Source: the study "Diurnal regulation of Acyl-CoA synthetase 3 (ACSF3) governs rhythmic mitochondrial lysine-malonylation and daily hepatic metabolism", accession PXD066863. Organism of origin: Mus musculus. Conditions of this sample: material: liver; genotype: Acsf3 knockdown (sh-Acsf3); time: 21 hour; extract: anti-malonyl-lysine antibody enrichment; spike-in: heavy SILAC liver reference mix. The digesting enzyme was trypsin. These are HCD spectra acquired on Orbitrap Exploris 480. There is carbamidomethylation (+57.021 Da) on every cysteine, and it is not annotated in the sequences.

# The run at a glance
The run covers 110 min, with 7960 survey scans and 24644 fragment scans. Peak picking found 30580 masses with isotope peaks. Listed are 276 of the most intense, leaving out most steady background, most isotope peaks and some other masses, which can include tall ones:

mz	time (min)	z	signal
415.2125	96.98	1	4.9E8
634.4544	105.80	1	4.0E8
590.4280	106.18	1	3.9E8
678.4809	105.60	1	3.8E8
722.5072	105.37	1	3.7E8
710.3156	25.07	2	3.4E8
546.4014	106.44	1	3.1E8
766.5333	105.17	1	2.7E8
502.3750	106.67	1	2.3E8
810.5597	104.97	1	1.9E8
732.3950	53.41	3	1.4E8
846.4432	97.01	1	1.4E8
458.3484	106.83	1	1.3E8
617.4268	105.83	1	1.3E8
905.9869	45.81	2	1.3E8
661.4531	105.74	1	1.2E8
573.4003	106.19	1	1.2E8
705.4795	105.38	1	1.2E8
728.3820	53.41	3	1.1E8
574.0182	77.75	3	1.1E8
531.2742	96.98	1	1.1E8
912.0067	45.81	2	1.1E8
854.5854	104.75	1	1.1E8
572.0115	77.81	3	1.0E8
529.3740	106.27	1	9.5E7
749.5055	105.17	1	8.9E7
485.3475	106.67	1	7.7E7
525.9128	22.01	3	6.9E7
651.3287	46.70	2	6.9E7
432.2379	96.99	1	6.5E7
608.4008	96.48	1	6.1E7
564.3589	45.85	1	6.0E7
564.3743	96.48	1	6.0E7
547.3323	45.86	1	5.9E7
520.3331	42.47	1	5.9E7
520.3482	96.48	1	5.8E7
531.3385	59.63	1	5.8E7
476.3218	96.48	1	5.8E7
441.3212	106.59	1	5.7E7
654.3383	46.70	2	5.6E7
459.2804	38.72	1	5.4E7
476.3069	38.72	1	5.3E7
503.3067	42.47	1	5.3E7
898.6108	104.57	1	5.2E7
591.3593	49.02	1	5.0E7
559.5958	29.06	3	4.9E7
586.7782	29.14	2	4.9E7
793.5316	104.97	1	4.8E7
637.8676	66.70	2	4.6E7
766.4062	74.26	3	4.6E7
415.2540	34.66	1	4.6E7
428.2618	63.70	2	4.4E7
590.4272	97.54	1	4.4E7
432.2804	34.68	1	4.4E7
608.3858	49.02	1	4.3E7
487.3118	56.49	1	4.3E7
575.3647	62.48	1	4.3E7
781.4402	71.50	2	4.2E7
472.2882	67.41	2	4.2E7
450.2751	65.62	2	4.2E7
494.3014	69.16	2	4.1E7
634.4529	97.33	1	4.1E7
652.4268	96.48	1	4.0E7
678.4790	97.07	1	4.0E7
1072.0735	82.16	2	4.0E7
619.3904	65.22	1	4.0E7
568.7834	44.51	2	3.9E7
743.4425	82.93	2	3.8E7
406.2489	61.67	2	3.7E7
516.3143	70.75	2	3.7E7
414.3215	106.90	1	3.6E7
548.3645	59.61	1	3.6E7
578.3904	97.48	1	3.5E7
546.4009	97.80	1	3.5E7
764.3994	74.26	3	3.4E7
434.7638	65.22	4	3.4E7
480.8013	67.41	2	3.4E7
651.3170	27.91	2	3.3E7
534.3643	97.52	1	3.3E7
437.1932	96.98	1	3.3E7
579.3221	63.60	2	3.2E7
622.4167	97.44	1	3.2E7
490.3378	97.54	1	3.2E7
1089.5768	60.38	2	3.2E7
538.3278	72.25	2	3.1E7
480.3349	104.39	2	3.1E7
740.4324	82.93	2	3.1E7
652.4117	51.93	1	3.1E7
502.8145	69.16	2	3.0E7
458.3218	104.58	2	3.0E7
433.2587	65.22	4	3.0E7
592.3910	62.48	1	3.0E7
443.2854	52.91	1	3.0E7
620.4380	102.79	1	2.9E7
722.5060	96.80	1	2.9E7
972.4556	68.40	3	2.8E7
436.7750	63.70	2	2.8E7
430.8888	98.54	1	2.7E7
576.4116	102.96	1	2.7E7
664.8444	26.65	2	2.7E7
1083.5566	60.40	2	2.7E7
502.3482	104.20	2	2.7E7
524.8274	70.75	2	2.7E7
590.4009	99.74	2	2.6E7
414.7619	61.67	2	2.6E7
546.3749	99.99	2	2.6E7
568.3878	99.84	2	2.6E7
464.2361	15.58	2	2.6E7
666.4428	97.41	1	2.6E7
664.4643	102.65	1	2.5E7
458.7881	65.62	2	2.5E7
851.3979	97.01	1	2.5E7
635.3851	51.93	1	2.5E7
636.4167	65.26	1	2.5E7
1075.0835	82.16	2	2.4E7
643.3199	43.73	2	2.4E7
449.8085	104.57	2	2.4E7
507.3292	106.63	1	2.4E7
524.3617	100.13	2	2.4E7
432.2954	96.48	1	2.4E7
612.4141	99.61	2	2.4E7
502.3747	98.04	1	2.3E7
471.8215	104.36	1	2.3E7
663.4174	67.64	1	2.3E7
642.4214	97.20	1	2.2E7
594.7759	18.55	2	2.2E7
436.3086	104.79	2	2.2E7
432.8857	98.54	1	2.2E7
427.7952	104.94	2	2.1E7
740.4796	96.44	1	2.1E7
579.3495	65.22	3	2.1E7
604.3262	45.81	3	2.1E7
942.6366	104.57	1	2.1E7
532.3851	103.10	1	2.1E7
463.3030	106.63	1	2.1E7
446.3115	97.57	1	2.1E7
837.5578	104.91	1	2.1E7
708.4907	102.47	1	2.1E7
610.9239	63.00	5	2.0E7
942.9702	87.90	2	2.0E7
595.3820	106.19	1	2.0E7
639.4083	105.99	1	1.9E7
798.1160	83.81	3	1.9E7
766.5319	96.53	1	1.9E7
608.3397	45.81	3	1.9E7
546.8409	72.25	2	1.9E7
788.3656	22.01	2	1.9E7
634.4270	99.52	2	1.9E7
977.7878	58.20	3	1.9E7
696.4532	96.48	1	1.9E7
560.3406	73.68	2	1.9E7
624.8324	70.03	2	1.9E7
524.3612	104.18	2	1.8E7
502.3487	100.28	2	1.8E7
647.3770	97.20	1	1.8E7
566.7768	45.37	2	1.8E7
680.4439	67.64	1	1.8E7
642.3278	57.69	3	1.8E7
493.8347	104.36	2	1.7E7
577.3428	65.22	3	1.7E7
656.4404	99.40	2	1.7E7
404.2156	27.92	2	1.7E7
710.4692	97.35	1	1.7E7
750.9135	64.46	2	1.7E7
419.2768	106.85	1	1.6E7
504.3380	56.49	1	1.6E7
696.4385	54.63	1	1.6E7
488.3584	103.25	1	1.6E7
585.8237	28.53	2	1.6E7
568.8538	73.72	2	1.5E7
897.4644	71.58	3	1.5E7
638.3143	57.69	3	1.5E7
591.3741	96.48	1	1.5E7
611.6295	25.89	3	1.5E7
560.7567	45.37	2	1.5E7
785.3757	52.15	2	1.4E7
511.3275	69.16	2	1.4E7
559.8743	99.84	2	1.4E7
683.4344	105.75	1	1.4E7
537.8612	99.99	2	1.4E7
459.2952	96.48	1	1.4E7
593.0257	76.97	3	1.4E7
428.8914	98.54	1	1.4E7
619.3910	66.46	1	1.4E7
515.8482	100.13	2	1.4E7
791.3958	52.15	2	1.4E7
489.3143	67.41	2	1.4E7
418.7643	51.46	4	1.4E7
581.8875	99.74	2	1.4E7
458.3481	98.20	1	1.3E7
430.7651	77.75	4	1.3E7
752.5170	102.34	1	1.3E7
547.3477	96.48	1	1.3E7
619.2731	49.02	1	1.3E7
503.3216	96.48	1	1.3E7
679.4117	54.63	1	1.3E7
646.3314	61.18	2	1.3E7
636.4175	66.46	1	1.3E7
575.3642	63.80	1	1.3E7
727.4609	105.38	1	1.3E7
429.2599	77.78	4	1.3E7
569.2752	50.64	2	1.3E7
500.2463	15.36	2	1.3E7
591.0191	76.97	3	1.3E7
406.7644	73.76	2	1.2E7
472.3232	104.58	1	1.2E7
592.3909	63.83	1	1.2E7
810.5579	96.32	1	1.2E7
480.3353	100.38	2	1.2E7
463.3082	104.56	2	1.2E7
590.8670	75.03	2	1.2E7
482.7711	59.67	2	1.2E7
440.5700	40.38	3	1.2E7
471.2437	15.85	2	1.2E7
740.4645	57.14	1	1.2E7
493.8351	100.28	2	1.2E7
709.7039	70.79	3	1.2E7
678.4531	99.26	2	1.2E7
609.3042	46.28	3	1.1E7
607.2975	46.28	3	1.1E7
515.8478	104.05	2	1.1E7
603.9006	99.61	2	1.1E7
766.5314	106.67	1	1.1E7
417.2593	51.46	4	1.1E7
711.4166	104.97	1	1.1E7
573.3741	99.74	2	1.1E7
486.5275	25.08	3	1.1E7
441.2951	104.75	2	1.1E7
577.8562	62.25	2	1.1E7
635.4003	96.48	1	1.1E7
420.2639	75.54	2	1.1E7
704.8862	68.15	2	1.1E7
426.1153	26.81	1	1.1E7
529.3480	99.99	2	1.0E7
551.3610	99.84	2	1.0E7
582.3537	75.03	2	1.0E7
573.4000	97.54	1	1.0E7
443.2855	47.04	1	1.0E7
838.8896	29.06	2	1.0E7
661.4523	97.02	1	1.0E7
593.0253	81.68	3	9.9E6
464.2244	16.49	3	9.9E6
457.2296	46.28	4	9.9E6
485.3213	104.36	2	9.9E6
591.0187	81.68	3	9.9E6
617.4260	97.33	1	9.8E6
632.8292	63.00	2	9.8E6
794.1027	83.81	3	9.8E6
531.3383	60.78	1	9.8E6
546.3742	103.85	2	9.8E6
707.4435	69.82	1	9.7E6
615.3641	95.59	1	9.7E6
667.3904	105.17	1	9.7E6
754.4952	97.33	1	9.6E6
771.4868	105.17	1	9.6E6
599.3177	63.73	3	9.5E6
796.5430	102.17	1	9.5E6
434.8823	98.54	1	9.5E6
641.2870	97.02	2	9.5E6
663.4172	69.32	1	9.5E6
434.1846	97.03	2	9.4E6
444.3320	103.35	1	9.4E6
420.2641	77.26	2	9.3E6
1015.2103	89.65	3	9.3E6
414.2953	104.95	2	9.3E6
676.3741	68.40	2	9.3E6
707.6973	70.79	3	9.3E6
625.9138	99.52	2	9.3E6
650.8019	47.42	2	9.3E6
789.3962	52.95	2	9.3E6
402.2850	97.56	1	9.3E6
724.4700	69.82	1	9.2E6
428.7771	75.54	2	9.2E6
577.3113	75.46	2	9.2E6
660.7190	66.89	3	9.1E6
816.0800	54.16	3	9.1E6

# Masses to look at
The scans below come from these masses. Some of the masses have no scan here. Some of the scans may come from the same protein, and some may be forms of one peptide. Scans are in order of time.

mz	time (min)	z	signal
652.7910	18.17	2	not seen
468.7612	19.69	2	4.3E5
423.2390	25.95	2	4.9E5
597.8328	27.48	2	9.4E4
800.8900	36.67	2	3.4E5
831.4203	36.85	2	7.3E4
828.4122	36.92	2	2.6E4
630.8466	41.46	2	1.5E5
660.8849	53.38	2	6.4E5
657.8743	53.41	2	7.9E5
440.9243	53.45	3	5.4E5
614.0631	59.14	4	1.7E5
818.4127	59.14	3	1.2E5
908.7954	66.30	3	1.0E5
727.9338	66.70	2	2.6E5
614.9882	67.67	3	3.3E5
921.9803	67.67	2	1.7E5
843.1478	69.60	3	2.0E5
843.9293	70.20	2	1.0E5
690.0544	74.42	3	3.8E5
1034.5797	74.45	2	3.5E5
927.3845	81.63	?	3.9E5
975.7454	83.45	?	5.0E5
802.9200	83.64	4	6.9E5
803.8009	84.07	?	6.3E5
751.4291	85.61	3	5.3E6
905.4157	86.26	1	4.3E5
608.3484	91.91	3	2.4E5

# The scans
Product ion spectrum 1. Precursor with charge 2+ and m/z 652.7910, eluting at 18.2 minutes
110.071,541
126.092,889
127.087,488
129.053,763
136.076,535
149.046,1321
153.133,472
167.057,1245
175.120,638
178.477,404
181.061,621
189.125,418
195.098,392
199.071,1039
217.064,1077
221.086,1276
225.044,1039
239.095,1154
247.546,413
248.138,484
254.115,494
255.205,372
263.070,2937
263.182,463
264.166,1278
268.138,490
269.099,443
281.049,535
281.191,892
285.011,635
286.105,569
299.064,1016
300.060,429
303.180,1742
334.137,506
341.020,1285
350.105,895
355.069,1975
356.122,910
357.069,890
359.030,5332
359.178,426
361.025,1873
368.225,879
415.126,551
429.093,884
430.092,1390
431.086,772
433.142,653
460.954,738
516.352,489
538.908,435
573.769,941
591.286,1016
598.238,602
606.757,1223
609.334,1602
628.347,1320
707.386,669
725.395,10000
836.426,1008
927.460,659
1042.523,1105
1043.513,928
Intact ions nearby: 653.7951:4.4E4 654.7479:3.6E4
Best hit: M(ox)DSTEPPYSQK(+6)
How sure: 0.99
Source protein: Elongation factor 1-alpha 1 (Eef1a1, P10126)
Peak identities: 136.076 -> immonium Y | 153.133 -> y1+ | 199.071 -> b2-CH4SO+ | 263.070 -> b2+ | 263.182 -> y2-H2O+ | 264.166 -> y2-NH3+ | 281.191 -> y2+ | 286.105 -> b3-CH4SO+ | 350.105 -> b3+ | 368.225 -> y3+ | 433.142 -> b4-H2O+ | 628.347 -> y5+ | 707.386 -> y6-H2O+ | 725.395 -> y6+ | 836.426 -> y7-H2O+ | 1042.523 -> y9+

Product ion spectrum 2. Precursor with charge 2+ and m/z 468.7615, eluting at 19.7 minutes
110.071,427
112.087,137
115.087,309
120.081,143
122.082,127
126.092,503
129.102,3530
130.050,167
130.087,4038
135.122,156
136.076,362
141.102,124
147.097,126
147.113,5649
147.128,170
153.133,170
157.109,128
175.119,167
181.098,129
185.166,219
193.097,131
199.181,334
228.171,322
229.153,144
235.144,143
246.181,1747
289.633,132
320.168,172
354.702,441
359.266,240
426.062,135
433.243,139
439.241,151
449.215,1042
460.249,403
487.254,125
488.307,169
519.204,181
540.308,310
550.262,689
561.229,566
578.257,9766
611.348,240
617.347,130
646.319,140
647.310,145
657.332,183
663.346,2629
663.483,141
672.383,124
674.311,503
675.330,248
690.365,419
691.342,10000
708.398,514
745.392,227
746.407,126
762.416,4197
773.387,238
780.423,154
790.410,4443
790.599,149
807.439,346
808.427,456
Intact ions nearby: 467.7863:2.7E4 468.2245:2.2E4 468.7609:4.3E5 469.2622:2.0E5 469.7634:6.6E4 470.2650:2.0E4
Best hit: RYEEIVK
How sure: 0.99
Source protein: Elongation factor 1-alpha 1 (Eef1a1, P10126)
Peak identities: 112.087 -> immonium R-NH3 | 129.102 -> y1-H2O+ | 130.087 -> y1-NH3+ | 136.076 -> immonium Y | 147.113 -> y1+ | 228.171 -> y2-H2O+ | 229.153 -> y2-NH3+ | 246.181 -> y2+ | 289.633 -> b4++ | 320.168 -> b2+ | 359.266 -> y3+ | 449.215 -> b3+ | 460.249 -> precursor-NH3++ | 488.307 -> y4+ | 550.262 -> a4+ | 561.229 -> b4-NH3+ | 578.257 -> b4+ | 617.347 -> y5+ | 663.346 -> a5+ | 674.311 -> b5-NH3+ | 691.342 -> b5+ | 762.416 -> a6+ | 773.387 -> b6-NH3+ | 780.423 -> y6+ | 790.410 -> b6+

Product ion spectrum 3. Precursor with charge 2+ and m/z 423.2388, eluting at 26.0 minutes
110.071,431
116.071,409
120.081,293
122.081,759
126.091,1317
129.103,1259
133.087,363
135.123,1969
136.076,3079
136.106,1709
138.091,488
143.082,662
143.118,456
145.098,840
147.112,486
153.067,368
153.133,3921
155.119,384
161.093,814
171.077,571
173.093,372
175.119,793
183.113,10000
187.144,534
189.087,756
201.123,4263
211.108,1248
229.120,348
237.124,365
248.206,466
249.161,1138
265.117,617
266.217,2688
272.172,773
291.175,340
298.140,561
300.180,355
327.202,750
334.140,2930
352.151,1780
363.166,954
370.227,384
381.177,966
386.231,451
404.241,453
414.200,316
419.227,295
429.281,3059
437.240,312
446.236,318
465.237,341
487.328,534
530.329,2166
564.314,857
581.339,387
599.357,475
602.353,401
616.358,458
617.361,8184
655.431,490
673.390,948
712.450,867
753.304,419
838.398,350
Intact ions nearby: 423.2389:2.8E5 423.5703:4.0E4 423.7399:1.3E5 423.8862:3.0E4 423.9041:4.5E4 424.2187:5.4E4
Best hit: EVSTYIK(+6)
How sure: 0.99
Source protein: Elongation factor 1-alpha 1 (Eef1a1, P10126)
Peak identities: 135.123 -> y1-H2O+ | 136.076 -> immonium Y | 136.106 -> y1-NH3+ | 153.133 -> y1+ | 161.093 -> ST-CO internal | 171.077 -> ST-H2O internal | 189.087 -> ST internal | 201.123 -> a2+ | 211.108 -> b2-H2O+ | 229.120 -> b2+ | 237.124 -> TY-CO internal | 248.206 -> y2-H2O+ | 265.117 -> TY internal | 266.217 -> y2+ | 298.140 -> b3-H2O+ | 300.180 -> y5-H2O++ | 334.140 -> STY-H2O internal | 352.151 -> STY internal | 429.281 -> y3+ | 465.237 -> STYI internal | 530.329 -> y4+ | 617.361 -> y5+

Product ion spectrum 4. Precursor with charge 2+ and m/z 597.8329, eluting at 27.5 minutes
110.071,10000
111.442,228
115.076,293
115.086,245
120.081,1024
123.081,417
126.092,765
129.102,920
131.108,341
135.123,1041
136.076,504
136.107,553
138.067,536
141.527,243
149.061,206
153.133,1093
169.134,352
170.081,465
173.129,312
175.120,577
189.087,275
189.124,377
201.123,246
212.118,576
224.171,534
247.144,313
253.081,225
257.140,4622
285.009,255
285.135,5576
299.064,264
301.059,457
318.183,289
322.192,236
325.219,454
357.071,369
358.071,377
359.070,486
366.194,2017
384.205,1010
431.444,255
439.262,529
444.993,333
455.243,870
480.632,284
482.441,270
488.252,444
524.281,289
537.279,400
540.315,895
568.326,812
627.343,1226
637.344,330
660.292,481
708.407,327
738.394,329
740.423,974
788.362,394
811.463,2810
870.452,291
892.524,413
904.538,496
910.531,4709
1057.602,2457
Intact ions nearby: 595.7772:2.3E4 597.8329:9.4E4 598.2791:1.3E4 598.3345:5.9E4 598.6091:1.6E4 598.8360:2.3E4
Best hit: HFVALSTNTAK(+6)
How sure: 0.99
Source protein: Glucose-6-phosphate isomerase (Gpi, P06745)
Peak identities: 110.071 -> immonium H | 120.081 -> immonium F | 135.123 -> y1-H2O+ | 136.107 -> y1-NH3+ | 153.133 -> y1+ | 173.129 -> LS-CO internal | 189.087 -> ST internal | 201.123 -> LS internal | 224.171 -> y2+ | 247.144 -> FV internal | 257.140 -> a2+ | 285.135 -> b2+ | 318.183 -> FVA internal | 325.219 -> y3+ | 366.194 -> b3-H2O+ | 384.205 -> b3+ | 439.262 -> y4+ | 455.243 -> b4+ | 540.315 -> y5+ | 568.326 -> b5+ | 627.343 -> y6+ | 637.344 -> b6-H2O+ | 738.394 -> b7-H2O+ | 740.423 -> y7+ | 811.463 -> y8+ | 870.452 -> b8+ | 892.524 -> y9-H2O+ | 910.531 -> y9+ | 1057.602 -> y10+

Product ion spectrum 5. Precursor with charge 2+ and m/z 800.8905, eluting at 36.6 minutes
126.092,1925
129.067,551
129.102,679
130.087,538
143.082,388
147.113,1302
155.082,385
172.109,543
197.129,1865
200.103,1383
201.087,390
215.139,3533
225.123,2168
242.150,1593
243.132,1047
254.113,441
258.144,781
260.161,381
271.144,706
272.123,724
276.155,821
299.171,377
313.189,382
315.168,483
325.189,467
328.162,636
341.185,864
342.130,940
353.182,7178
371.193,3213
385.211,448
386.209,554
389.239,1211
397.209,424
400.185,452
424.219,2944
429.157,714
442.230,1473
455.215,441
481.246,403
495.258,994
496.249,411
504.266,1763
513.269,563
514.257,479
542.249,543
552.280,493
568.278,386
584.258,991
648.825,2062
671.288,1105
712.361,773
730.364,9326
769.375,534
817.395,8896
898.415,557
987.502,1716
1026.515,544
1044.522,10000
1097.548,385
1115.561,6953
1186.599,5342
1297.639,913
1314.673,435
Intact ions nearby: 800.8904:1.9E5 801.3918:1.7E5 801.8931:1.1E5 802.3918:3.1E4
Best hit: ELQAAGK(mal)SPEDLEK
How sure: 0.99
Source protein: Glucose-6-phosphate isomerase (Gpi, P06745)
Peak identities: 129.067 -> AG internal | 129.102 -> y1-H2O+ | 130.087 -> y1-NH3+ | 143.082 -> AA internal | 147.113 -> y1+ | 172.109 -> QA-CO internal | 200.103 -> QA internal | 215.139 -> a2+ | 225.123 -> b2-H2O+ | 242.150 -> LQ internal | 243.132 -> b2+ | 258.144 -> y2-H2O+ | 272.123 -> GK(mal) internal | 276.155 -> y2+ | 313.189 -> LQA internal | 328.162 -> QAAG internal | 342.130 -> PED internal | 353.182 -> b3-H2O+ | 371.193 -> b3+ | 389.239 -> y3+ | 424.219 -> b4-H2O+ | 442.230 -> b4+ | 455.215 -> PEDL internal | 495.258 -> b5-H2O+ | 504.266 -> y4+ | 513.269 -> b5+ | 552.280 -> b6-H2O+ | 584.258 -> PEDLE internal | 730.364 -> y6+ | 817.395 -> y7+

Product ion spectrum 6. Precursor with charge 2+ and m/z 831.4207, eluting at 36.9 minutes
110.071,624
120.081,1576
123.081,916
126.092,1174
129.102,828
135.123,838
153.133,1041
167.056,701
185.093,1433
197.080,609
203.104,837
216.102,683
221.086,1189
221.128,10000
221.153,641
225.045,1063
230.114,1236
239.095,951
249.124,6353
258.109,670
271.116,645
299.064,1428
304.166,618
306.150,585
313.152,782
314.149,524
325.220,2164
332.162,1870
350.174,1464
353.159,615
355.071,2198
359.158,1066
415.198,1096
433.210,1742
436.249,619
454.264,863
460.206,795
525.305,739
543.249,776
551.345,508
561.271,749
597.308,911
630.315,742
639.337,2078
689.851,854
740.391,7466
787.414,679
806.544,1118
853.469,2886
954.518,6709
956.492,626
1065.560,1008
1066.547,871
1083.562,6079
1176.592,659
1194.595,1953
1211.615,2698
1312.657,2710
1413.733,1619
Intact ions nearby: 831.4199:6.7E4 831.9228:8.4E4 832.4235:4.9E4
Best hit: TFTTQETITNAETAK(+6)
How sure: 0.99
Source protein: Glucose-6-phosphate isomerase (Gpi, P06745)
Peak identities: 120.081 -> immonium F | 135.123 -> y1-H2O+ | 153.133 -> y1+ | 185.093 -> TT-H2O internal | 203.104 -> TT internal | 221.128 -> a2+ | 230.114 -> TQ internal | 249.124 -> b2+ | 258.109 -> QE internal | 325.220 -> y3+ | 332.162 -> b3-H2O+ | 350.174 -> b3+ | 359.158 -> TQE internal | 433.210 -> b4-H2O+ | 436.249 -> y4-H2O+ | 454.264 -> y4+ | 460.206 -> TTQE internal | 525.305 -> y5+ | 561.271 -> b5-H2O+ | 597.308 -> y11-H2O++ | 639.337 -> y6+ | 740.391 -> y7+ | 853.469 -> y8+ | 954.518 -> y9+ | 1065.560 -> y10-H2O+ | 1066.547 -> y10-NH3+ | 1083.562 -> y10+ | 1194.595 -> y11-NH3+ | 1211.615 -> y11+ | 1312.657 -> y12+ | 1413.733 -> y13+

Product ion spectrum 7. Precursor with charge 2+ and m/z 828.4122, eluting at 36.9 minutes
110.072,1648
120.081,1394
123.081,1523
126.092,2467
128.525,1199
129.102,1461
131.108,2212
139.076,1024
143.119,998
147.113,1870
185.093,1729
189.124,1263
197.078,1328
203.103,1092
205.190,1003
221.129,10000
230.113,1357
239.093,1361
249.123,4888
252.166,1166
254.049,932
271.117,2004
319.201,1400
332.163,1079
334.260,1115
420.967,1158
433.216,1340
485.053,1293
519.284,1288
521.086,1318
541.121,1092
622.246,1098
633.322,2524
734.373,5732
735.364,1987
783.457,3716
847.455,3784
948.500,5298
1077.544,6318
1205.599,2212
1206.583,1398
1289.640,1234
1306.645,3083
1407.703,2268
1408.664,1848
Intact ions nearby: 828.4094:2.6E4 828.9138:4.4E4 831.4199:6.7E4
Against scan 6, the neutral mass is about 6.02 Da lighter. Shared peaks include scan 6's b2+. Moved by the same mass: scan 6's y1+ to 147.113, y3+ to 319.201, y5+ to 519.284, y6+ to 633.322, y7+ to 734.373.
Best hit: TFTTQETITNAETAK
How sure: 0.99
Source protein: Glucose-6-phosphate isomerase (Gpi, P06745)
Peak identities: 120.081 -> immonium F | 129.102 -> y1-H2O+ | 147.113 -> y1+ | 185.093 -> TT-H2O internal | 203.103 -> TT internal | 221.129 -> a2+ | 230.113 -> TQ internal | 249.123 -> b2+ | 319.201 -> y3+ | 332.163 -> b3-H2O+ | 433.216 -> b4-H2O+ | 519.284 -> y5+ | 633.322 -> y6+ | 734.373 -> y7+ | 847.455 -> y8+ | 948.500 -> y9+ | 1077.544 -> y10+ | 1205.599 -> y11+ | 1289.640 -> y12-NH3+ | 1306.645 -> y12+ | 1407.703 -> y13+

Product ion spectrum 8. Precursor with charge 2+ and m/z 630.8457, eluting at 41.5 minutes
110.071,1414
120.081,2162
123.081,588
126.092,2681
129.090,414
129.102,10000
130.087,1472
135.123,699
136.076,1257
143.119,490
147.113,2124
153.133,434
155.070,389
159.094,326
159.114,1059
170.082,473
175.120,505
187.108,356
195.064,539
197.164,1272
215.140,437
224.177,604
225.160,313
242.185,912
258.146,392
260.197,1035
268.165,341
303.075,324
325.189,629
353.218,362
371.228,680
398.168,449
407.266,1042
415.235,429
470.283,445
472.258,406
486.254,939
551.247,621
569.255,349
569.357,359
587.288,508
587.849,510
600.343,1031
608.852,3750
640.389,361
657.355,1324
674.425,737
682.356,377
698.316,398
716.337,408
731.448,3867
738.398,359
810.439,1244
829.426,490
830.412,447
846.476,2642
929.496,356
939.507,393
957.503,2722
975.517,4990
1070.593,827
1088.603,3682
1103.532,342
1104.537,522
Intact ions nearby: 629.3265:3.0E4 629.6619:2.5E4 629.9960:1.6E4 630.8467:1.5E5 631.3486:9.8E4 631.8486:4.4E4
Best hit: KLEDGPK(mal)FLK
How sure: 0.99
Source protein: Elongation factor 1-alpha 1 (Eef1a1, P10126)
Peak identities: 120.081 -> immonium F | 129.102 -> y1-H2O+ | 130.087 -> y1-NH3+ | 147.113 -> y1+ | 224.177 -> b2-H2O+ | 225.160 -> b2-NH3+ | 242.185 -> b2+ | 260.197 -> y2+ | 353.218 -> b3-H2O+ | 371.228 -> b3+ | 407.266 -> y3+ | 486.254 -> b4+

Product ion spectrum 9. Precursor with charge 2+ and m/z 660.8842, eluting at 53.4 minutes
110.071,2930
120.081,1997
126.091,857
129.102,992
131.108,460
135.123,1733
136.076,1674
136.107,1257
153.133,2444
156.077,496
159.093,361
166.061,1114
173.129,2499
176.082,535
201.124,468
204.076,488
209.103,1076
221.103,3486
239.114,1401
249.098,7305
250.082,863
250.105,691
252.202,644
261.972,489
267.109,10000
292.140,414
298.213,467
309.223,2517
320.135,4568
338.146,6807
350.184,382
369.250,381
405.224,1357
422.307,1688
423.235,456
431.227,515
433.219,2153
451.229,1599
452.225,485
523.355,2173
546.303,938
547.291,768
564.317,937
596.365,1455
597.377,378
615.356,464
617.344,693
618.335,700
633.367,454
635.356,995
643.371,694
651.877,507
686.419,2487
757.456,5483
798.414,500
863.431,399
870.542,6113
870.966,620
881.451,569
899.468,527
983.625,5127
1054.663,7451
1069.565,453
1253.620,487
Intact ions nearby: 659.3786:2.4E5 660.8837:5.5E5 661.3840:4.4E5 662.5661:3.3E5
Best hit: EHALLAYTLGVK(+6)
How sure: 0.99
Source protein: Elongation factor 1-alpha 1 (Eef1a1, P10126) (or a close relative)
Peak identities: 110.071 -> immonium H | 135.123 -> y1-H2O+ | 136.076 -> immonium Y | 136.107 -> y1-NH3+ | 153.133 -> y1+ | 209.103 -> HA internal | 239.114 -> a2+ | 249.098 -> b2-H2O+ | 252.202 -> y2+ | 267.109 -> b2+ | 298.213 -> ALL internal | 309.223 -> y3+ | 320.135 -> b3-H2O+ | 338.146 -> b3+ | 369.250 -> ALLA internal | 422.307 -> y4+ | 423.235 -> a4+ | 433.219 -> b4-H2O+ | 451.229 -> b4+ | 523.355 -> y5+ | 546.303 -> b5-H2O+ | 564.317 -> b5+ | 596.365 -> y11++ | 617.344 -> b6-H2O+ | 635.356 -> b6+ | 651.877 -> precursor-H2O++ | 686.419 -> y6+ | 757.456 -> y7+ | 798.414 -> b7+ | 870.542 -> y8+ | 881.451 -> b8-H2O+ | 899.468 -> b8+ | 983.625 -> y9+ | 1054.663 -> y10+ | 1069.565 -> b10+

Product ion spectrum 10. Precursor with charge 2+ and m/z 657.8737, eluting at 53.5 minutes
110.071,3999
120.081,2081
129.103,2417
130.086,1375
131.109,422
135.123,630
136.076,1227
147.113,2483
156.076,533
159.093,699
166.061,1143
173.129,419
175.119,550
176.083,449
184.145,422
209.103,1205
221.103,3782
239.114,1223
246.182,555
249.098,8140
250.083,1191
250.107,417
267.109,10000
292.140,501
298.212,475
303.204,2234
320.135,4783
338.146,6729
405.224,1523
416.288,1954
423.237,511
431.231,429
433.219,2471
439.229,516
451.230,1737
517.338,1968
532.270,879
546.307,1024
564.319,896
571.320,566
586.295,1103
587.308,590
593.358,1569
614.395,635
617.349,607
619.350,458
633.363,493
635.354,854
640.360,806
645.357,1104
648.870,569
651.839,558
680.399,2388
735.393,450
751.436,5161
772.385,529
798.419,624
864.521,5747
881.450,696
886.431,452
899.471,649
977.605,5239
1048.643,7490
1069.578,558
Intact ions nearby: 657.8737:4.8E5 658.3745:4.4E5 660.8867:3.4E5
Against scan 9, this peptide measures about 6.02 Da lighter. Recurring here: scan 9's b2+, b3+, b4+, b5+, b6+, b7+, b8+ and b10+. Shifted by that mass: scan 9's y1+ to 147.113, y2+ to 246.182, y3+ to 303.204, y4+ to 416.288, y5+ to 517.338.
Best hit: EHALLAYTLGVK
How sure: 0.99
Source protein: Elongation factor 1-alpha 1 (Eef1a1, P10126) (or a close relative)
Peak identities: 110.071 -> immonium H | 129.103 -> y1-H2O+ | 130.086 -> y1-NH3+ | 136.076 -> immonium Y | 147.113 -> y1+ | 209.103 -> HA internal | 239.114 -> a2+ | 246.182 -> y2+ | 249.098 -> b2-H2O+ | 267.109 -> b2+ | 298.212 -> ALL internal | 303.204 -> y3+ | 320.135 -> b3-H2O+ | 338.146 -> b3+ | 416.288 -> y4+ | 423.237 -> a4+ | 433.219 -> b4-H2O+ | 451.230 -> b4+ | 517.338 -> y5+ | 546.307 -> b5-H2O+ | 564.319 -> b5+ | 593.358 -> y11++ | 617.349 -> b6-H2O+ | 635.354 -> b6+ | 648.870 -> precursor-H2O++ | 680.399 -> y6+ | 751.436 -> y7+ | 798.419 -> b7+ | 864.521 -> y8+ | 881.450 -> b8-H2O+ | 899.471 -> b8+ | 977.605 -> y9+ | 1048.643 -> y10+ | 1069.578 -> b10+

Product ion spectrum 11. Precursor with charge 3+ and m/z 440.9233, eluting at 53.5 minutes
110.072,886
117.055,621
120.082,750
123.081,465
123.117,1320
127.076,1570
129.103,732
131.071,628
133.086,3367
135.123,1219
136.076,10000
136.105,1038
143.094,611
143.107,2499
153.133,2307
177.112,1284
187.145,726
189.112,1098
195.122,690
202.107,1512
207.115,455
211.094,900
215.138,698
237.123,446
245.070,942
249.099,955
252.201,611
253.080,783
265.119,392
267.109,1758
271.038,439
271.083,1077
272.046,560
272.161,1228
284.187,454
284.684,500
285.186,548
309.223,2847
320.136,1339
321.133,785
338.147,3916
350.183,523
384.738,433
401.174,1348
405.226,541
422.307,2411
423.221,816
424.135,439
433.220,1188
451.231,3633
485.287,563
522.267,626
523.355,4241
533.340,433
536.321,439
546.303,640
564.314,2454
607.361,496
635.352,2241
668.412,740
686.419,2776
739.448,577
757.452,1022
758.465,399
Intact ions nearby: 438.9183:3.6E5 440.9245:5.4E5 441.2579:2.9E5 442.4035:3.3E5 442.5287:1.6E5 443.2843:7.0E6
Same neutral mass as scan 9, at another charge and at about the same time. Shared peaks include that scan's b6+, y1+, y2+, y3+, y4+, y5+, y6+ and y7+.
Best hit: EHALLAYTLGVK(+6)
How sure: 0.90
Source protein: Elongation factor 1-alpha 1 (Eef1a1, P10126) (or a close relative)
Peak identities: 110.072 -> immonium H | 135.123 -> y1-H2O+ | 136.076 -> immonium Y | 136.105 -> y1-NH3+ | 153.133 -> y1+ | 187.145 -> TL-CO internal | 215.138 -> TL internal | 237.123 -> YT-CO internal | 249.099 -> b2-H2O+ | 252.201 -> y2+ | 265.119 -> YT internal | 267.109 -> b2+ | 272.161 -> TLG internal | 309.223 -> y3+ | 320.136 -> b3-H2O+ | 338.147 -> b3+ | 422.307 -> y4+ | 433.220 -> b4-H2O+ | 451.231 -> b4+ | 523.355 -> y5+ | 536.321 -> a5+ | 546.303 -> b5-H2O+ | 564.314 -> b5+ | 607.361 -> a6+ | 635.352 -> b6+ | 668.412 -> y6-H2O+ | 686.419 -> y6+ | 739.448 -> y7-H2O+ | 757.452 -> y7+

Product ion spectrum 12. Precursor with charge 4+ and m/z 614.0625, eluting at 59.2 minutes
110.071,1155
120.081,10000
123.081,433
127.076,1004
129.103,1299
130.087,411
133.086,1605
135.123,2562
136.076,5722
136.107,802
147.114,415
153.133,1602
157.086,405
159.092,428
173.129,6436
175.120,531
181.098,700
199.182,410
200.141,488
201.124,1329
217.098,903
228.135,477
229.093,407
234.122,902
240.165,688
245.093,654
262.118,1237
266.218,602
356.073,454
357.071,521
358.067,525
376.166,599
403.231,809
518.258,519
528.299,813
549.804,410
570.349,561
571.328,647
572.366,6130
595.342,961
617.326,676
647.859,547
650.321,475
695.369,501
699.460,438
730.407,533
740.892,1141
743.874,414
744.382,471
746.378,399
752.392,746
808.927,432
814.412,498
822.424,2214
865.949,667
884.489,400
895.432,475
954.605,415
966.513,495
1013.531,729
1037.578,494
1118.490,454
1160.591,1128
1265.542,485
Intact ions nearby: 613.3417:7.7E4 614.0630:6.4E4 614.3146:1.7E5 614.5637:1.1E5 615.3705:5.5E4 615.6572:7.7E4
Best hit: FNNFSLNLNTNHGHILVDYSK(+6)
How sure: 0.99
Source protein: Glucose-6-phosphate isomerase (Gpi, P06745)
Peak identities: 110.071 -> immonium H | 120.081 -> immonium F | 135.123 -> y1-H2O+ | 136.076 -> immonium Y | 136.107 -> y1-NH3+ | 153.133 -> y1+ | 173.129 -> SL-CO internal | 200.141 -> LN-CO internal | 201.124 -> SL internal | 228.135 -> LN internal | 229.093 -> NN internal | 234.122 -> a2+ | 240.165 -> y2+ | 245.093 -> b2-NH3+ | 262.118 -> b2+ | 376.166 -> b3+ | 403.231 -> y3+ | 518.258 -> y4+ | 617.326 -> y5+ | 695.369 -> y12++ | 730.407 -> y6+ | 743.874 -> y13-NH3++ | 744.382 -> y13-NH3++ 13C | 752.392 -> y13++ | 808.927 -> y14++ | 865.949 -> y15++ | 1037.578 -> y9+

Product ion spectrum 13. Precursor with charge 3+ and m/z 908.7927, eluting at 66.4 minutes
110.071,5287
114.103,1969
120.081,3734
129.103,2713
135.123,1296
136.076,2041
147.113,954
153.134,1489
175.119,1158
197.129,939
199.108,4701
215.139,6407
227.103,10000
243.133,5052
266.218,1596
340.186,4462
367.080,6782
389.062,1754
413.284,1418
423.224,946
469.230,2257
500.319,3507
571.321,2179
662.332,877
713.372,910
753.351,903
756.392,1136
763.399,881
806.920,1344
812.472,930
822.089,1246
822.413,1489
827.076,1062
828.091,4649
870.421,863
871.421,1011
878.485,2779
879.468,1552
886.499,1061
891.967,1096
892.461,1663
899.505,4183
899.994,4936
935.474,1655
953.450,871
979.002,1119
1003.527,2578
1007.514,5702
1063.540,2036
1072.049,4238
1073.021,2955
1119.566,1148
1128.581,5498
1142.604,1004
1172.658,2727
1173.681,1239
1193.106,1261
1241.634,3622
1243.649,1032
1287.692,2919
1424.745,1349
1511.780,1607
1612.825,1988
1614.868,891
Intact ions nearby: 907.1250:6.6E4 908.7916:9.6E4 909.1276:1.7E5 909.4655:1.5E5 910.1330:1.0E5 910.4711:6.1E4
Best hit: IEPELEGSSAVTSHDSSTNGLISFIK(+6)
How sure: 0.99
Source protein: Glucose-6-phosphate isomerase (Gpi, P06745)
Peak identities: 110.071 -> immonium H | 120.081 -> immonium F | 135.123 -> y1-H2O+ | 153.134 -> y1+ | 199.108 -> EP-CO internal | 215.139 -> a2+ | 227.103 -> EP internal | 243.133 -> b2+ | 266.218 -> y2+ | 340.186 -> b3+ | 413.284 -> y3+ | 469.230 -> b4+ | 500.319 -> y4+ | 756.392 -> y14++ | 806.920 -> y15++ | 828.091 -> y24+++ | 891.967 -> y17++ | 892.461 -> y17++ 13C | 935.474 -> y18++ | 979.002 -> y19++ | 1007.514 -> y20++ | 1072.049 -> y21++ | 1119.566 -> y22-H2O++ | 1128.581 -> y22++ | 1172.658 -> y11+ | 1193.106 -> y23++ | 1241.634 -> y24++ | 1287.692 -> y12+ | 1424.745 -> y13+ | 1511.780 -> y14+ | 1612.825 -> y15+

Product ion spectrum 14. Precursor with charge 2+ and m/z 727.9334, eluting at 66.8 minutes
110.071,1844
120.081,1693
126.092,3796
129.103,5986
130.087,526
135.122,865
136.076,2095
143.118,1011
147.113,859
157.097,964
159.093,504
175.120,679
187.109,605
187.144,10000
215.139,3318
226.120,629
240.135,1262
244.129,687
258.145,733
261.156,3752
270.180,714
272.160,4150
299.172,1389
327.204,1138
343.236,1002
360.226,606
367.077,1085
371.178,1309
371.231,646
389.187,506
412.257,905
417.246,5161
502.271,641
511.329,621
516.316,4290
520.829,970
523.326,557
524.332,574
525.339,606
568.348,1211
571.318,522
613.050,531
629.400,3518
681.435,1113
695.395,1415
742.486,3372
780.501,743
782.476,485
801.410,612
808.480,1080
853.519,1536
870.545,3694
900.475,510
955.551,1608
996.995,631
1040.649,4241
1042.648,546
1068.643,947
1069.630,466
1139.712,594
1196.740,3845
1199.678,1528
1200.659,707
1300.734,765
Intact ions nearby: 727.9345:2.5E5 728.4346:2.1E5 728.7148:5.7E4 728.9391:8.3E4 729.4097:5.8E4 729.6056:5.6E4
Best hit: TLGVK(mal)QLIVGVNK
How sure: 0.90
Source protein: Elongation factor 1-alpha 1 (Eef1a1, P10126) (or a close relative)
Peak identities: 129.103 -> y1-H2O+ | 130.087 -> y1-NH3+ | 147.113 -> y1+ | 157.097 -> GV internal | 187.144 -> a2+ | 215.139 -> b2+ | 244.129 -> y2-NH3+ | 261.156 -> y2+ | 270.180 -> LGV internal | 272.160 -> b3+ | 343.236 -> a4+ | 360.226 -> y3+ | 371.231 -> b4+ | 417.246 -> y4+ | 516.316 -> y5+ | 629.400 -> y6+ | 742.486 -> y7+ | 853.519 -> y8-NH3+ | 870.545 -> y8+

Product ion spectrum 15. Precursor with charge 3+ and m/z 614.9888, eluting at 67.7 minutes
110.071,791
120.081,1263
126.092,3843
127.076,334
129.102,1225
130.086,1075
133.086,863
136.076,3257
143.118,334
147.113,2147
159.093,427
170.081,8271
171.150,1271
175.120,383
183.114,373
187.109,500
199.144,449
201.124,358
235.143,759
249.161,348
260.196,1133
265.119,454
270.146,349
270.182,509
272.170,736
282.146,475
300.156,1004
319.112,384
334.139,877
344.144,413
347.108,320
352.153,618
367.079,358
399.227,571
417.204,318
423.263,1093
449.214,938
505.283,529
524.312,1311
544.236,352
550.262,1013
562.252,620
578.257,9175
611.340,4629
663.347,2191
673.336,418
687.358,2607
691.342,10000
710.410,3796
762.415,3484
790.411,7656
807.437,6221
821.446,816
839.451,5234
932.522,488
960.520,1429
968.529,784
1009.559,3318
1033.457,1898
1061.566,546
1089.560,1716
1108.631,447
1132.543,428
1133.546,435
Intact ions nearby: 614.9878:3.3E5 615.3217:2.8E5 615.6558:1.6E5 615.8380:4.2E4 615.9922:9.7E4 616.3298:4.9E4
Compared with scan 2, this peptide measures about 906.44 Da heavier. The peaks in common include scan 2's b3+, b4+, b5+, b6+ and y1+.
Best hit: RYEEIVK(mal)EVSTYIK
How sure: 0.99
Source protein: Elongation factor 1-alpha 1 (Eef1a1, P10126)
Peak identities: 129.102 -> y1-H2O+ | 130.086 -> y1-NH3+ | 136.076 -> immonium Y | 147.113 -> y1+ | 187.109 -> VS internal | 260.196 -> y2+ | 265.119 -> TY internal | 334.139 -> STY-H2O internal | 344.144 -> K(mal)E internal | 352.153 -> STY internal | 423.263 -> y3+ | 449.214 -> b3+ | 524.312 -> y4+ | 550.262 -> a4+ | 578.257 -> b4+ | 611.340 -> y5+ | 663.347 -> a5+ | 673.336 -> b5-H2O+ | 691.342 -> b5+ | 710.410 -> y6+ | 762.415 -> a6+ | 790.411 -> b6+ | 821.446 -> y7-H2O+ | 839.451 -> y7+ | 1133.546 -> b8+

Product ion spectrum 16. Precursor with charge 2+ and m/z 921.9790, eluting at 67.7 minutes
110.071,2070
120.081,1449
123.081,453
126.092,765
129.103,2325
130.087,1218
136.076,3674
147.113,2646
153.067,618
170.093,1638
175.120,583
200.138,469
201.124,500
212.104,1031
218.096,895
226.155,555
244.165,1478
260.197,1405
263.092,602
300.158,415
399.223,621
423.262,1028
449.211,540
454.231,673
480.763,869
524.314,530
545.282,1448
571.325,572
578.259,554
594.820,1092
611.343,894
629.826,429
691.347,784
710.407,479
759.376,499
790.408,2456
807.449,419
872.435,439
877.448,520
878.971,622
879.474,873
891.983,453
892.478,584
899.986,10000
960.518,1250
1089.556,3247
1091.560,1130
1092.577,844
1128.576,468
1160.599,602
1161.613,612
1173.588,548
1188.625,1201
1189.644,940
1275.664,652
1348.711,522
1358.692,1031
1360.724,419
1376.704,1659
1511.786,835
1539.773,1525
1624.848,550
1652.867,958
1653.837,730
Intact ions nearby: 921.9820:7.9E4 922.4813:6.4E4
Same neutral mass as scan 15, at another charge and at about the same time. Shared peaks include that scan's b5+, b6+, y1+, y2+, y3+, y4+, y5+ and y6+.
Best hit: RYEEIVK(mal)EVSTYIK
How sure: 0.99
Source protein: Elongation factor 1-alpha 1 (Eef1a1, P10126)
Peak identities: 129.103 -> y1-H2O+ | 130.087 -> y1-NH3+ | 136.076 -> immonium Y | 147.113 -> y1+ | 260.197 -> y2+ | 423.262 -> y3+ | 449.211 -> b3+ | 524.314 -> y4+ | 578.259 -> b4+ | 611.343 -> y5+ | 691.347 -> b5+ | 710.407 -> y6+ | 790.408 -> b6+

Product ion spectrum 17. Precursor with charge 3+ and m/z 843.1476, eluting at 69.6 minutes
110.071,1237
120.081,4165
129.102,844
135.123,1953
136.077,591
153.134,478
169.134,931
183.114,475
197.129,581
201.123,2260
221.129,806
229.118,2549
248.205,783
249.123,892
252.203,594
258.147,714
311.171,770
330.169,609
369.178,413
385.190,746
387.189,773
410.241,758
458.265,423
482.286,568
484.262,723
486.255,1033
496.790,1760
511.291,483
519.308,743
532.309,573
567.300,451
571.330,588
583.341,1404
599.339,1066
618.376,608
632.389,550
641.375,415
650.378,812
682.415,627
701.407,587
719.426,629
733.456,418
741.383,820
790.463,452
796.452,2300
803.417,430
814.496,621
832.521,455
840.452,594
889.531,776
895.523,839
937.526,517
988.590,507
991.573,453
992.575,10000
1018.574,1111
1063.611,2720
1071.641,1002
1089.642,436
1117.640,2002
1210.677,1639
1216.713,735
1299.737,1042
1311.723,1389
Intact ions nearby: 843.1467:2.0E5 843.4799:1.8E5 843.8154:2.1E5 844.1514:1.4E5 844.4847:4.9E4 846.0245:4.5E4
Best hit: VETGVLK(+6)PGMVVTFAPVNVTTEVK(+6)
How sure: 0.99
Source protein: Elongation factor 1-alpha 1 (Eef1a1, P10126)
Peak identities: 120.081 -> immonium F | 135.123 -> y1-H2O+ | 153.134 -> y1+ | 169.134 -> PV-CO internal | 197.129 -> PV internal | 201.123 -> a2+ | 221.129 -> TF-CO internal | 229.118 -> b2+ | 248.205 -> LK(+6) internal | 249.123 -> TF internal | 252.203 -> y2+ | 258.147 -> TGV internal | 311.171 -> PVN internal | 330.169 -> b3+ | 369.178 -> b4-H2O+ | 385.190 -> PGMV internal | 387.189 -> b4+ | 410.241 -> PVNV internal | 458.265 -> a5+ | 482.286 -> y4+ | 484.262 -> PGMVV internal | 486.255 -> b5+ | 496.790 -> y9++ | 511.291 -> PVNVT internal | 532.309 -> y10++ | 583.341 -> y5+ | 599.339 -> b6+ | 650.378 -> b13-H2O++ | 682.415 -> y6+ | 733.456 -> b7+ | 796.452 -> y7+ | 840.452 -> y16-H2O++ | 895.523 -> y8+ | 992.575 -> y9+ | 1018.574 -> b10+ | 1063.611 -> y10+ | 1089.642 -> a11+ | 1117.640 -> b11+ | 1210.677 -> y11+ | 1216.713 -> b12+ | 1299.737 -> b13-H2O+ | 1311.723 -> y12+

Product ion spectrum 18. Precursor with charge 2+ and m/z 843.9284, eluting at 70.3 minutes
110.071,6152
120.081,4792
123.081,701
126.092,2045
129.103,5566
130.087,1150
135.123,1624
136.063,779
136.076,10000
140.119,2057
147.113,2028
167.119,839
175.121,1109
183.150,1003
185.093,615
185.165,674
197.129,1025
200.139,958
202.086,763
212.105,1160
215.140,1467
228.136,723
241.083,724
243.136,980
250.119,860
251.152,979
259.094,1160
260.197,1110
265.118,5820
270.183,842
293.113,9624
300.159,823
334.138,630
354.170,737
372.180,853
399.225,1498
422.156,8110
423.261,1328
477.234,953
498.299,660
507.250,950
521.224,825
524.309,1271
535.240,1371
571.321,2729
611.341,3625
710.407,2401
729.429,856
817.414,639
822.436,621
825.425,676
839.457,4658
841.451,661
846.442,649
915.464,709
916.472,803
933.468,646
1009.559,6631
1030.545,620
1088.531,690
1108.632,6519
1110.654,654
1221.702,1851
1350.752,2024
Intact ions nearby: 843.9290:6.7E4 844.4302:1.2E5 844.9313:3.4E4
Compared with scan 16, this peptide measures about 156.10 Da lighter. The peaks in common include that scan's y1+, y2+, y3+, y4+, y5+ and y6+. Moved by the same mass: that scan's b3+ to 293.113 (b2+ here), b4+ to 422.156 (b3+ here), b5+ to 535.240 (b4+ here).
Best hit: YEEIVK(mal)EVSTYIK
How sure: 0.99
Source protein: Elongation factor 1-alpha 1 (Eef1a1, P10126)
Peak identities: 129.103 -> y1-H2O+ | 130.087 -> y1-NH3+ | 136.076 -> immonium Y | 147.113 -> y1+ | 215.140 -> EI-CO internal | 241.083 -> EE-H2O internal | 243.136 -> EI internal | 259.094 -> EE internal | 260.197 -> y2+ | 265.118 -> a2+ | 293.113 -> b2+ | 422.156 -> b3+ | 423.261 -> y3+ | 524.309 -> y4+ | 535.240 -> b4+ | 611.341 -> y5+ | 710.407 -> y6+ | 839.457 -> y7+

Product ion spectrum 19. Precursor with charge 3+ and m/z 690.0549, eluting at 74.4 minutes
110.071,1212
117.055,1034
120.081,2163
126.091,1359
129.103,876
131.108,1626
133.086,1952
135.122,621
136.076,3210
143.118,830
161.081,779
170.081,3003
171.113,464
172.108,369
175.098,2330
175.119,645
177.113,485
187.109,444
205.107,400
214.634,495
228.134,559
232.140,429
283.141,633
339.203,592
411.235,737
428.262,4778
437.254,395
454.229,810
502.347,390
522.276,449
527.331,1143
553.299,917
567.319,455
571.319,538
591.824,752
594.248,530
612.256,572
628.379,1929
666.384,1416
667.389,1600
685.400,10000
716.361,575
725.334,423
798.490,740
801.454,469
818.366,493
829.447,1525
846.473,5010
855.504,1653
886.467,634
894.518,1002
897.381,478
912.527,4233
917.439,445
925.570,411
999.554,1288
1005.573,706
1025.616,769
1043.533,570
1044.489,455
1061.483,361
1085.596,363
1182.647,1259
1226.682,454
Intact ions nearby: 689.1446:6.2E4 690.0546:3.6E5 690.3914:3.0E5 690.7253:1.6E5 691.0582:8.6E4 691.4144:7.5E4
Best hit: LPLQDVYK(mal)IGGIGTVPVGR
How sure: 0.99
Source protein: Elongation factor 1-alpha 1 (Eef1a1, P10126) (or a close relative)
Peak identities: 136.076 -> immonium Y | 143.118 -> IG-CO internal | 171.113 -> IG internal | 175.119 -> y1+ | 214.634 -> y4++ | 228.134 -> IGG internal | 232.140 -> y2+ | 339.203 -> PLQ internal | 411.235 -> y4-NH3+ | 428.262 -> y4+ | 454.229 -> PLQD internal | 522.276 -> b8++ | 527.331 -> y5+ | 553.299 -> PLQDV internal | 567.319 -> b5+ | 628.379 -> y6+ | 666.384 -> b6+ | 667.389 -> y7-H2O+ | 685.400 -> y7+ | 716.361 -> PLQDVY internal | 798.490 -> y8+ | 801.454 -> a7+ | 829.447 -> b7+ | 855.504 -> y9+ | 894.518 -> y10-H2O+ | 912.527 -> y10+ | 1025.616 -> y11+ | 1043.533 -> b8+

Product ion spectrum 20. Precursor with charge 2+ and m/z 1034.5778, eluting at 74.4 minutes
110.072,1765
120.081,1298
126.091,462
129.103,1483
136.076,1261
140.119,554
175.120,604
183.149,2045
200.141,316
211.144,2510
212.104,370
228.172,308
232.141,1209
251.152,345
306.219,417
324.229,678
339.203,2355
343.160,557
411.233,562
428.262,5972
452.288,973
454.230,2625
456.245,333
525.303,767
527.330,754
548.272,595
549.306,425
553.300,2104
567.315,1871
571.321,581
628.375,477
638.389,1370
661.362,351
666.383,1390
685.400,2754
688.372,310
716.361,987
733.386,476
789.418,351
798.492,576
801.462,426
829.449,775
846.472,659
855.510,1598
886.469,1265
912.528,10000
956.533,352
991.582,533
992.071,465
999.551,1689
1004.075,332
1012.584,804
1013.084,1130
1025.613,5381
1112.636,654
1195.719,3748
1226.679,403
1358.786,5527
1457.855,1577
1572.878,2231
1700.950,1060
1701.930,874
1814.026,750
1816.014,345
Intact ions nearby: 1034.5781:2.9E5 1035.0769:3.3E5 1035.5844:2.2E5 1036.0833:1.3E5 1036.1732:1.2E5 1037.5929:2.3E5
Same neutral mass as scan 19, in a different charge state and at about the same time. Recurring here: scan 19's y4+, y5+, y6+, y7+, y8+, y9+, y10+ and y11+.
Best hit: LPLQDVYK(mal)IGGIGTVPVGR
How sure: 0.99
Source protein: Elongation factor 1-alpha 1 (Eef1a1, P10126) (or a close relative)
Peak identities: 136.076 -> immonium Y | 175.120 -> y1+ | 183.149 -> a2+ | 211.144 -> b2+ | 232.141 -> y2+ | 306.219 -> b3-H2O+ | 324.229 -> b3+ | 339.203 -> PLQ internal | 343.160 -> QDV internal | 411.233 -> y4-NH3+ | 428.262 -> y4+ | 452.288 -> b4+ | 454.230 -> PLQD internal | 456.245 -> LQDV internal | 527.330 -> y5+ | 548.272 -> YK(mal)IG internal | 549.306 -> b5-H2O+ | 553.300 -> PLQDV internal | 567.315 -> b5+ | 628.375 -> y6+ | 638.389 -> a6+ | 666.383 -> b6+ | 685.400 -> y7+ | 716.361 -> PLQDVY internal | 798.492 -> y8+ | 829.449 -> b7+ | 855.510 -> y9+ | 912.528 -> y10+ | 1025.613 -> y11+

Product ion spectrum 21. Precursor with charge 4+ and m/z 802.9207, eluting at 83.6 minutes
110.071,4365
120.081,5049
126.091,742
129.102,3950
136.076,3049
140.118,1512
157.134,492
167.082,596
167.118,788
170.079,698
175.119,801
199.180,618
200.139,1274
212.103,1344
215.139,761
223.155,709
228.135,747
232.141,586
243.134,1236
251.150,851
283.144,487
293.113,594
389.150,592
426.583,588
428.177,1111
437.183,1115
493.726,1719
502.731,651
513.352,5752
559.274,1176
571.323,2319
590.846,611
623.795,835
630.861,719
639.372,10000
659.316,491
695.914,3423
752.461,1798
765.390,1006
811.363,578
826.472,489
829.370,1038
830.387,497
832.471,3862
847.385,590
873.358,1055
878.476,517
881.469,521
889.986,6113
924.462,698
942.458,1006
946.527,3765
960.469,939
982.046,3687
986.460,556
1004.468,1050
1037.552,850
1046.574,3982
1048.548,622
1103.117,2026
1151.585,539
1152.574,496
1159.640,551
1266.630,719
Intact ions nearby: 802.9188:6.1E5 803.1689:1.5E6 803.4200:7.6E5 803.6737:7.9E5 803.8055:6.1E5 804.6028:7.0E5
Best hit: K(mal)DGSASGTTLLEALDCILPPTRPTDKPLR
How sure: 0.99
Source protein: Elongation factor 1-alpha 1 (Eef1a1, P10126)
Peak identities: 175.119 -> y1+ | 215.139 -> TL internal | 243.134 -> LE internal | 389.150 -> LDC internal | 426.583 -> y11+++ | 437.183 -> b9-H2O++ | 493.726 -> b10-H2O++ | 502.731 -> b10++ | 513.352 -> y4+ | 559.274 -> b11++ | 590.846 -> y10++ | 623.795 -> b12++ | 630.861 -> y11-NH3++ | 639.372 -> y11++ | 659.316 -> b13++ | 695.914 -> y12++ | 752.461 -> y13++ | 832.471 -> y14++ | 873.358 -> b9-H2O+ | 881.469 -> y15-NH3++ | 889.986 -> y15++ | 946.527 -> y16++ | 982.046 -> y17++ | 1037.552 -> y18-H2O++ | 1046.574 -> y18++ | 1103.117 -> y19++

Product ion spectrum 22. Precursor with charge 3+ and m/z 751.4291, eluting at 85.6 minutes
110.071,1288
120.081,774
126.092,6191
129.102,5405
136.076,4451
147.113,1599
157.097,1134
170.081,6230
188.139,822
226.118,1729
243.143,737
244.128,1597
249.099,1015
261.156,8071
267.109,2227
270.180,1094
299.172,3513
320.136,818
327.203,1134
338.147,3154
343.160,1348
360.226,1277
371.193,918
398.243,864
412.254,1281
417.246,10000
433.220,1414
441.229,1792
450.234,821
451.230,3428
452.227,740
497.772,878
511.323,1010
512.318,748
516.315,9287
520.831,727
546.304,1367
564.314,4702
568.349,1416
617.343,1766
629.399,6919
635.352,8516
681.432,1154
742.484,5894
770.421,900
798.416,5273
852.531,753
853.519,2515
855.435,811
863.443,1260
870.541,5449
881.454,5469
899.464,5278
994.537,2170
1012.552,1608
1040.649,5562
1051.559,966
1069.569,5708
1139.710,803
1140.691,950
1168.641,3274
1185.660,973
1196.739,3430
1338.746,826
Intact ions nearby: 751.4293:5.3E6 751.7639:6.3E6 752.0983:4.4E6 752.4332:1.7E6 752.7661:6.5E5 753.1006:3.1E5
Relative to scan 14, the neutral mass is about 797.41 Da heavier. The peaks in common include that scan's y1+, y2+, y3+, y4+, y5+, y6+, y7+ and y8+. Moved by the same mass: scan 14's b2+ to 1012.552 (b9+ here), b3+ to 1069.569 (b10+ here), b4+ to 1168.641 (b11+ here).
Best hit: EHALLAYTLGVK(mal)QLIVGVNK
How sure: 0.99
Source protein: Elongation factor 1-alpha 1 (Eef1a1, P10126) (or a close relative)
Peak identities: 110.071 -> immonium H | 129.102 -> y1-H2O+ | 136.076 -> immonium Y | 147.113 -> y1+ | 157.097 -> GV internal | 226.118 -> b4++ | 243.143 -> y2-H2O+ | 244.128 -> y2-NH3+ | 249.099 -> b2-H2O+ | 261.156 -> y2+ | 267.109 -> b2+ | 270.180 -> LGV internal | 320.136 -> b3-H2O+ | 338.147 -> b3+ | 343.160 -> K(mal)Q internal | 360.226 -> y3+ | 371.193 -> GVK(mal) internal | 417.246 -> y4+ | 433.220 -> b4-H2O+ | 441.229 -> b8-H2O++ | 450.234 -> b8++ | 451.230 -> b4+ | 497.772 -> b9-H2O++ | 516.315 -> y5+ | 546.304 -> b5-H2O+ | 564.314 -> b5+ | 617.343 -> b6-H2O+ | 629.399 -> y6+ | 635.352 -> b6+ | 742.484 -> y7+ | 770.421 -> a7+ | 798.416 -> b7+ | 853.519 -> y8-NH3+ | 870.541 -> y8+ | 881.454 -> b8-H2O+ | 899.464 -> b8+ | 994.537 -> b9-H2O+ | 1012.552 -> b9+ | 1051.559 -> b10-H2O+ | 1069.569 -> b10+ | 1168.641 -> b11+

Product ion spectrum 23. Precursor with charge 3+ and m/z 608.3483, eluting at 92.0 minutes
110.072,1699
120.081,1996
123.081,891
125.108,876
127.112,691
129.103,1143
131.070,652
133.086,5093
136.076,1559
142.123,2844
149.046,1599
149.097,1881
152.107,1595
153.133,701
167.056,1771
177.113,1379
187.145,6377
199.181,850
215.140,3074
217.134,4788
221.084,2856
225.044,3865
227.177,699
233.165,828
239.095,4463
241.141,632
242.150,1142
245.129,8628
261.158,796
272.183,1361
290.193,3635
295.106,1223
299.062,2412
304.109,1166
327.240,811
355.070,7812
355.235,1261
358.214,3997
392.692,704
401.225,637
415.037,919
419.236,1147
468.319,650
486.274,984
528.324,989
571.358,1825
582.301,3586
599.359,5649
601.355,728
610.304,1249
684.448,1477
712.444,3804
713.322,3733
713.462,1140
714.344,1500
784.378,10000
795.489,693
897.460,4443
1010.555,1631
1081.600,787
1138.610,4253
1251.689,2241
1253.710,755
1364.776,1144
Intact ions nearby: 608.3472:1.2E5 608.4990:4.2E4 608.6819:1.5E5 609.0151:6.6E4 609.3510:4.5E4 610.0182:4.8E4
Best hit: LTPFILGALIAMYEHK(+6)
How sure: 0.99
Source protein: Glucose-6-phosphate isomerase (Gpi, P06745)
Peak identities: 110.072 -> immonium H | 120.081 -> immonium F | 136.076 -> immonium Y | 153.133 -> y1+ | 187.145 -> a2+ | 215.140 -> b2+ | 242.150 -> LGA internal | 272.183 -> y2-H2O+ | 290.193 -> y2+ | 355.235 -> ILGA internal | 358.214 -> PFI internal | 392.692 -> y6++ | 401.225 -> y3-H2O+ | 419.236 -> y3+ | 582.301 -> y4+ | 599.359 -> PFILGA internal | 784.378 -> y6+ | 897.460 -> y7+ | 1010.555 -> y8+ | 1138.610 -> y10+ | 1251.689 -> y11+ | 1364.776 -> y12+

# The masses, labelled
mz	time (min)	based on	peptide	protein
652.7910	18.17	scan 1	M(ox)DSTEPPYSQK(+6)	Eef1a1
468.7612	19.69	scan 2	RYEEIVK	Eef1a1
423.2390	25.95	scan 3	EVSTYIK(+6)	Eef1a1
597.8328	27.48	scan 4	HFVALSTNTAK(+6)	Gpi
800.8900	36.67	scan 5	ELQAAGK(mal)SPEDLEK	Gpi
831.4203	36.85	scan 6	TFTTQETITNAETAK(+6)	Gpi
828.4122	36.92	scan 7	TFTTQETITNAETAK	Gpi
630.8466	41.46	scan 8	KLEDGPK(mal)FLK	Eef1a1
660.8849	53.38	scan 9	EHALLAYTLGVK(+6)	Eef1a1 (or a close relative)
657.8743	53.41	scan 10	EHALLAYTLGVK	Eef1a1 (or a close relative)
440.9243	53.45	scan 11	EHALLAYTLGVK(+6)	Eef1a1 (or a close relative)
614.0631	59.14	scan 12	FNNFSLNLNTNHGHILVDYSK(+6)	Gpi
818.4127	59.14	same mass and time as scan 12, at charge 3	FNNFSLNLNTNHGHILVDYSK(+6)	Gpi
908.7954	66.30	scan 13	IEPELEGSSAVTSHDSSTNGLISFIK(+6)	Gpi
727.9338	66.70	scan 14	TLGVK(mal)QLIVGVNK	Eef1a1 (or a close relative)
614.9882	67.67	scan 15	RYEEIVK(mal)EVSTYIK	Eef1a1
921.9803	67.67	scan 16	RYEEIVK(mal)EVSTYIK	Eef1a1
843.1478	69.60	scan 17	VETGVLK(+6)PGMVVTFAPVNVTTEVK(+6)	Eef1a1
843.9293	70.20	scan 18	YEEIVK(mal)EVSTYIK	Eef1a1
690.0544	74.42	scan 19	LPLQDVYK(mal)IGGIGTVPVGR	Eef1a1 (or a close relative)
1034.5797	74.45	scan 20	LPLQDVYK(mal)IGGIGTVPVGR	Eef1a1 (or a close relative)
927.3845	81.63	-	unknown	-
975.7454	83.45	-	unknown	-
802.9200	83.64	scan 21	K(mal)DGSASGTTLLEALDCILPPTRPTDKPLR	Eef1a1
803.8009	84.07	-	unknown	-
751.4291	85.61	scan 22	EHALLAYTLGVK(mal)QLIVGVNK	Eef1a1 (or a close relative)
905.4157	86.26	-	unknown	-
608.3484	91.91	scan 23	LTPFILGALIAMYEHK(+6)	Gpi

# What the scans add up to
- Scans 1, 2, 3, 8, 9, 10, 11, 14, 15, 16, 17, 18, 19, 20, 21 and 22: 12 peptides of Elongation factor 1-alpha 1 (Eef1a1, P10126). These scans cover residues 135-179, 219-290 and 386-395 of its 462 residues. 4 of the peptides could also come from a close relative.
- Scans 4, 5, 6, 7, 12, 13 and 23: 6 peptides of Glucose-6-phosphate isomerase (Gpi, P06745). These scans cover residues 37-57, 212-226, 242-252, 448-461, 482-497 and 525-550 of its 558 residues.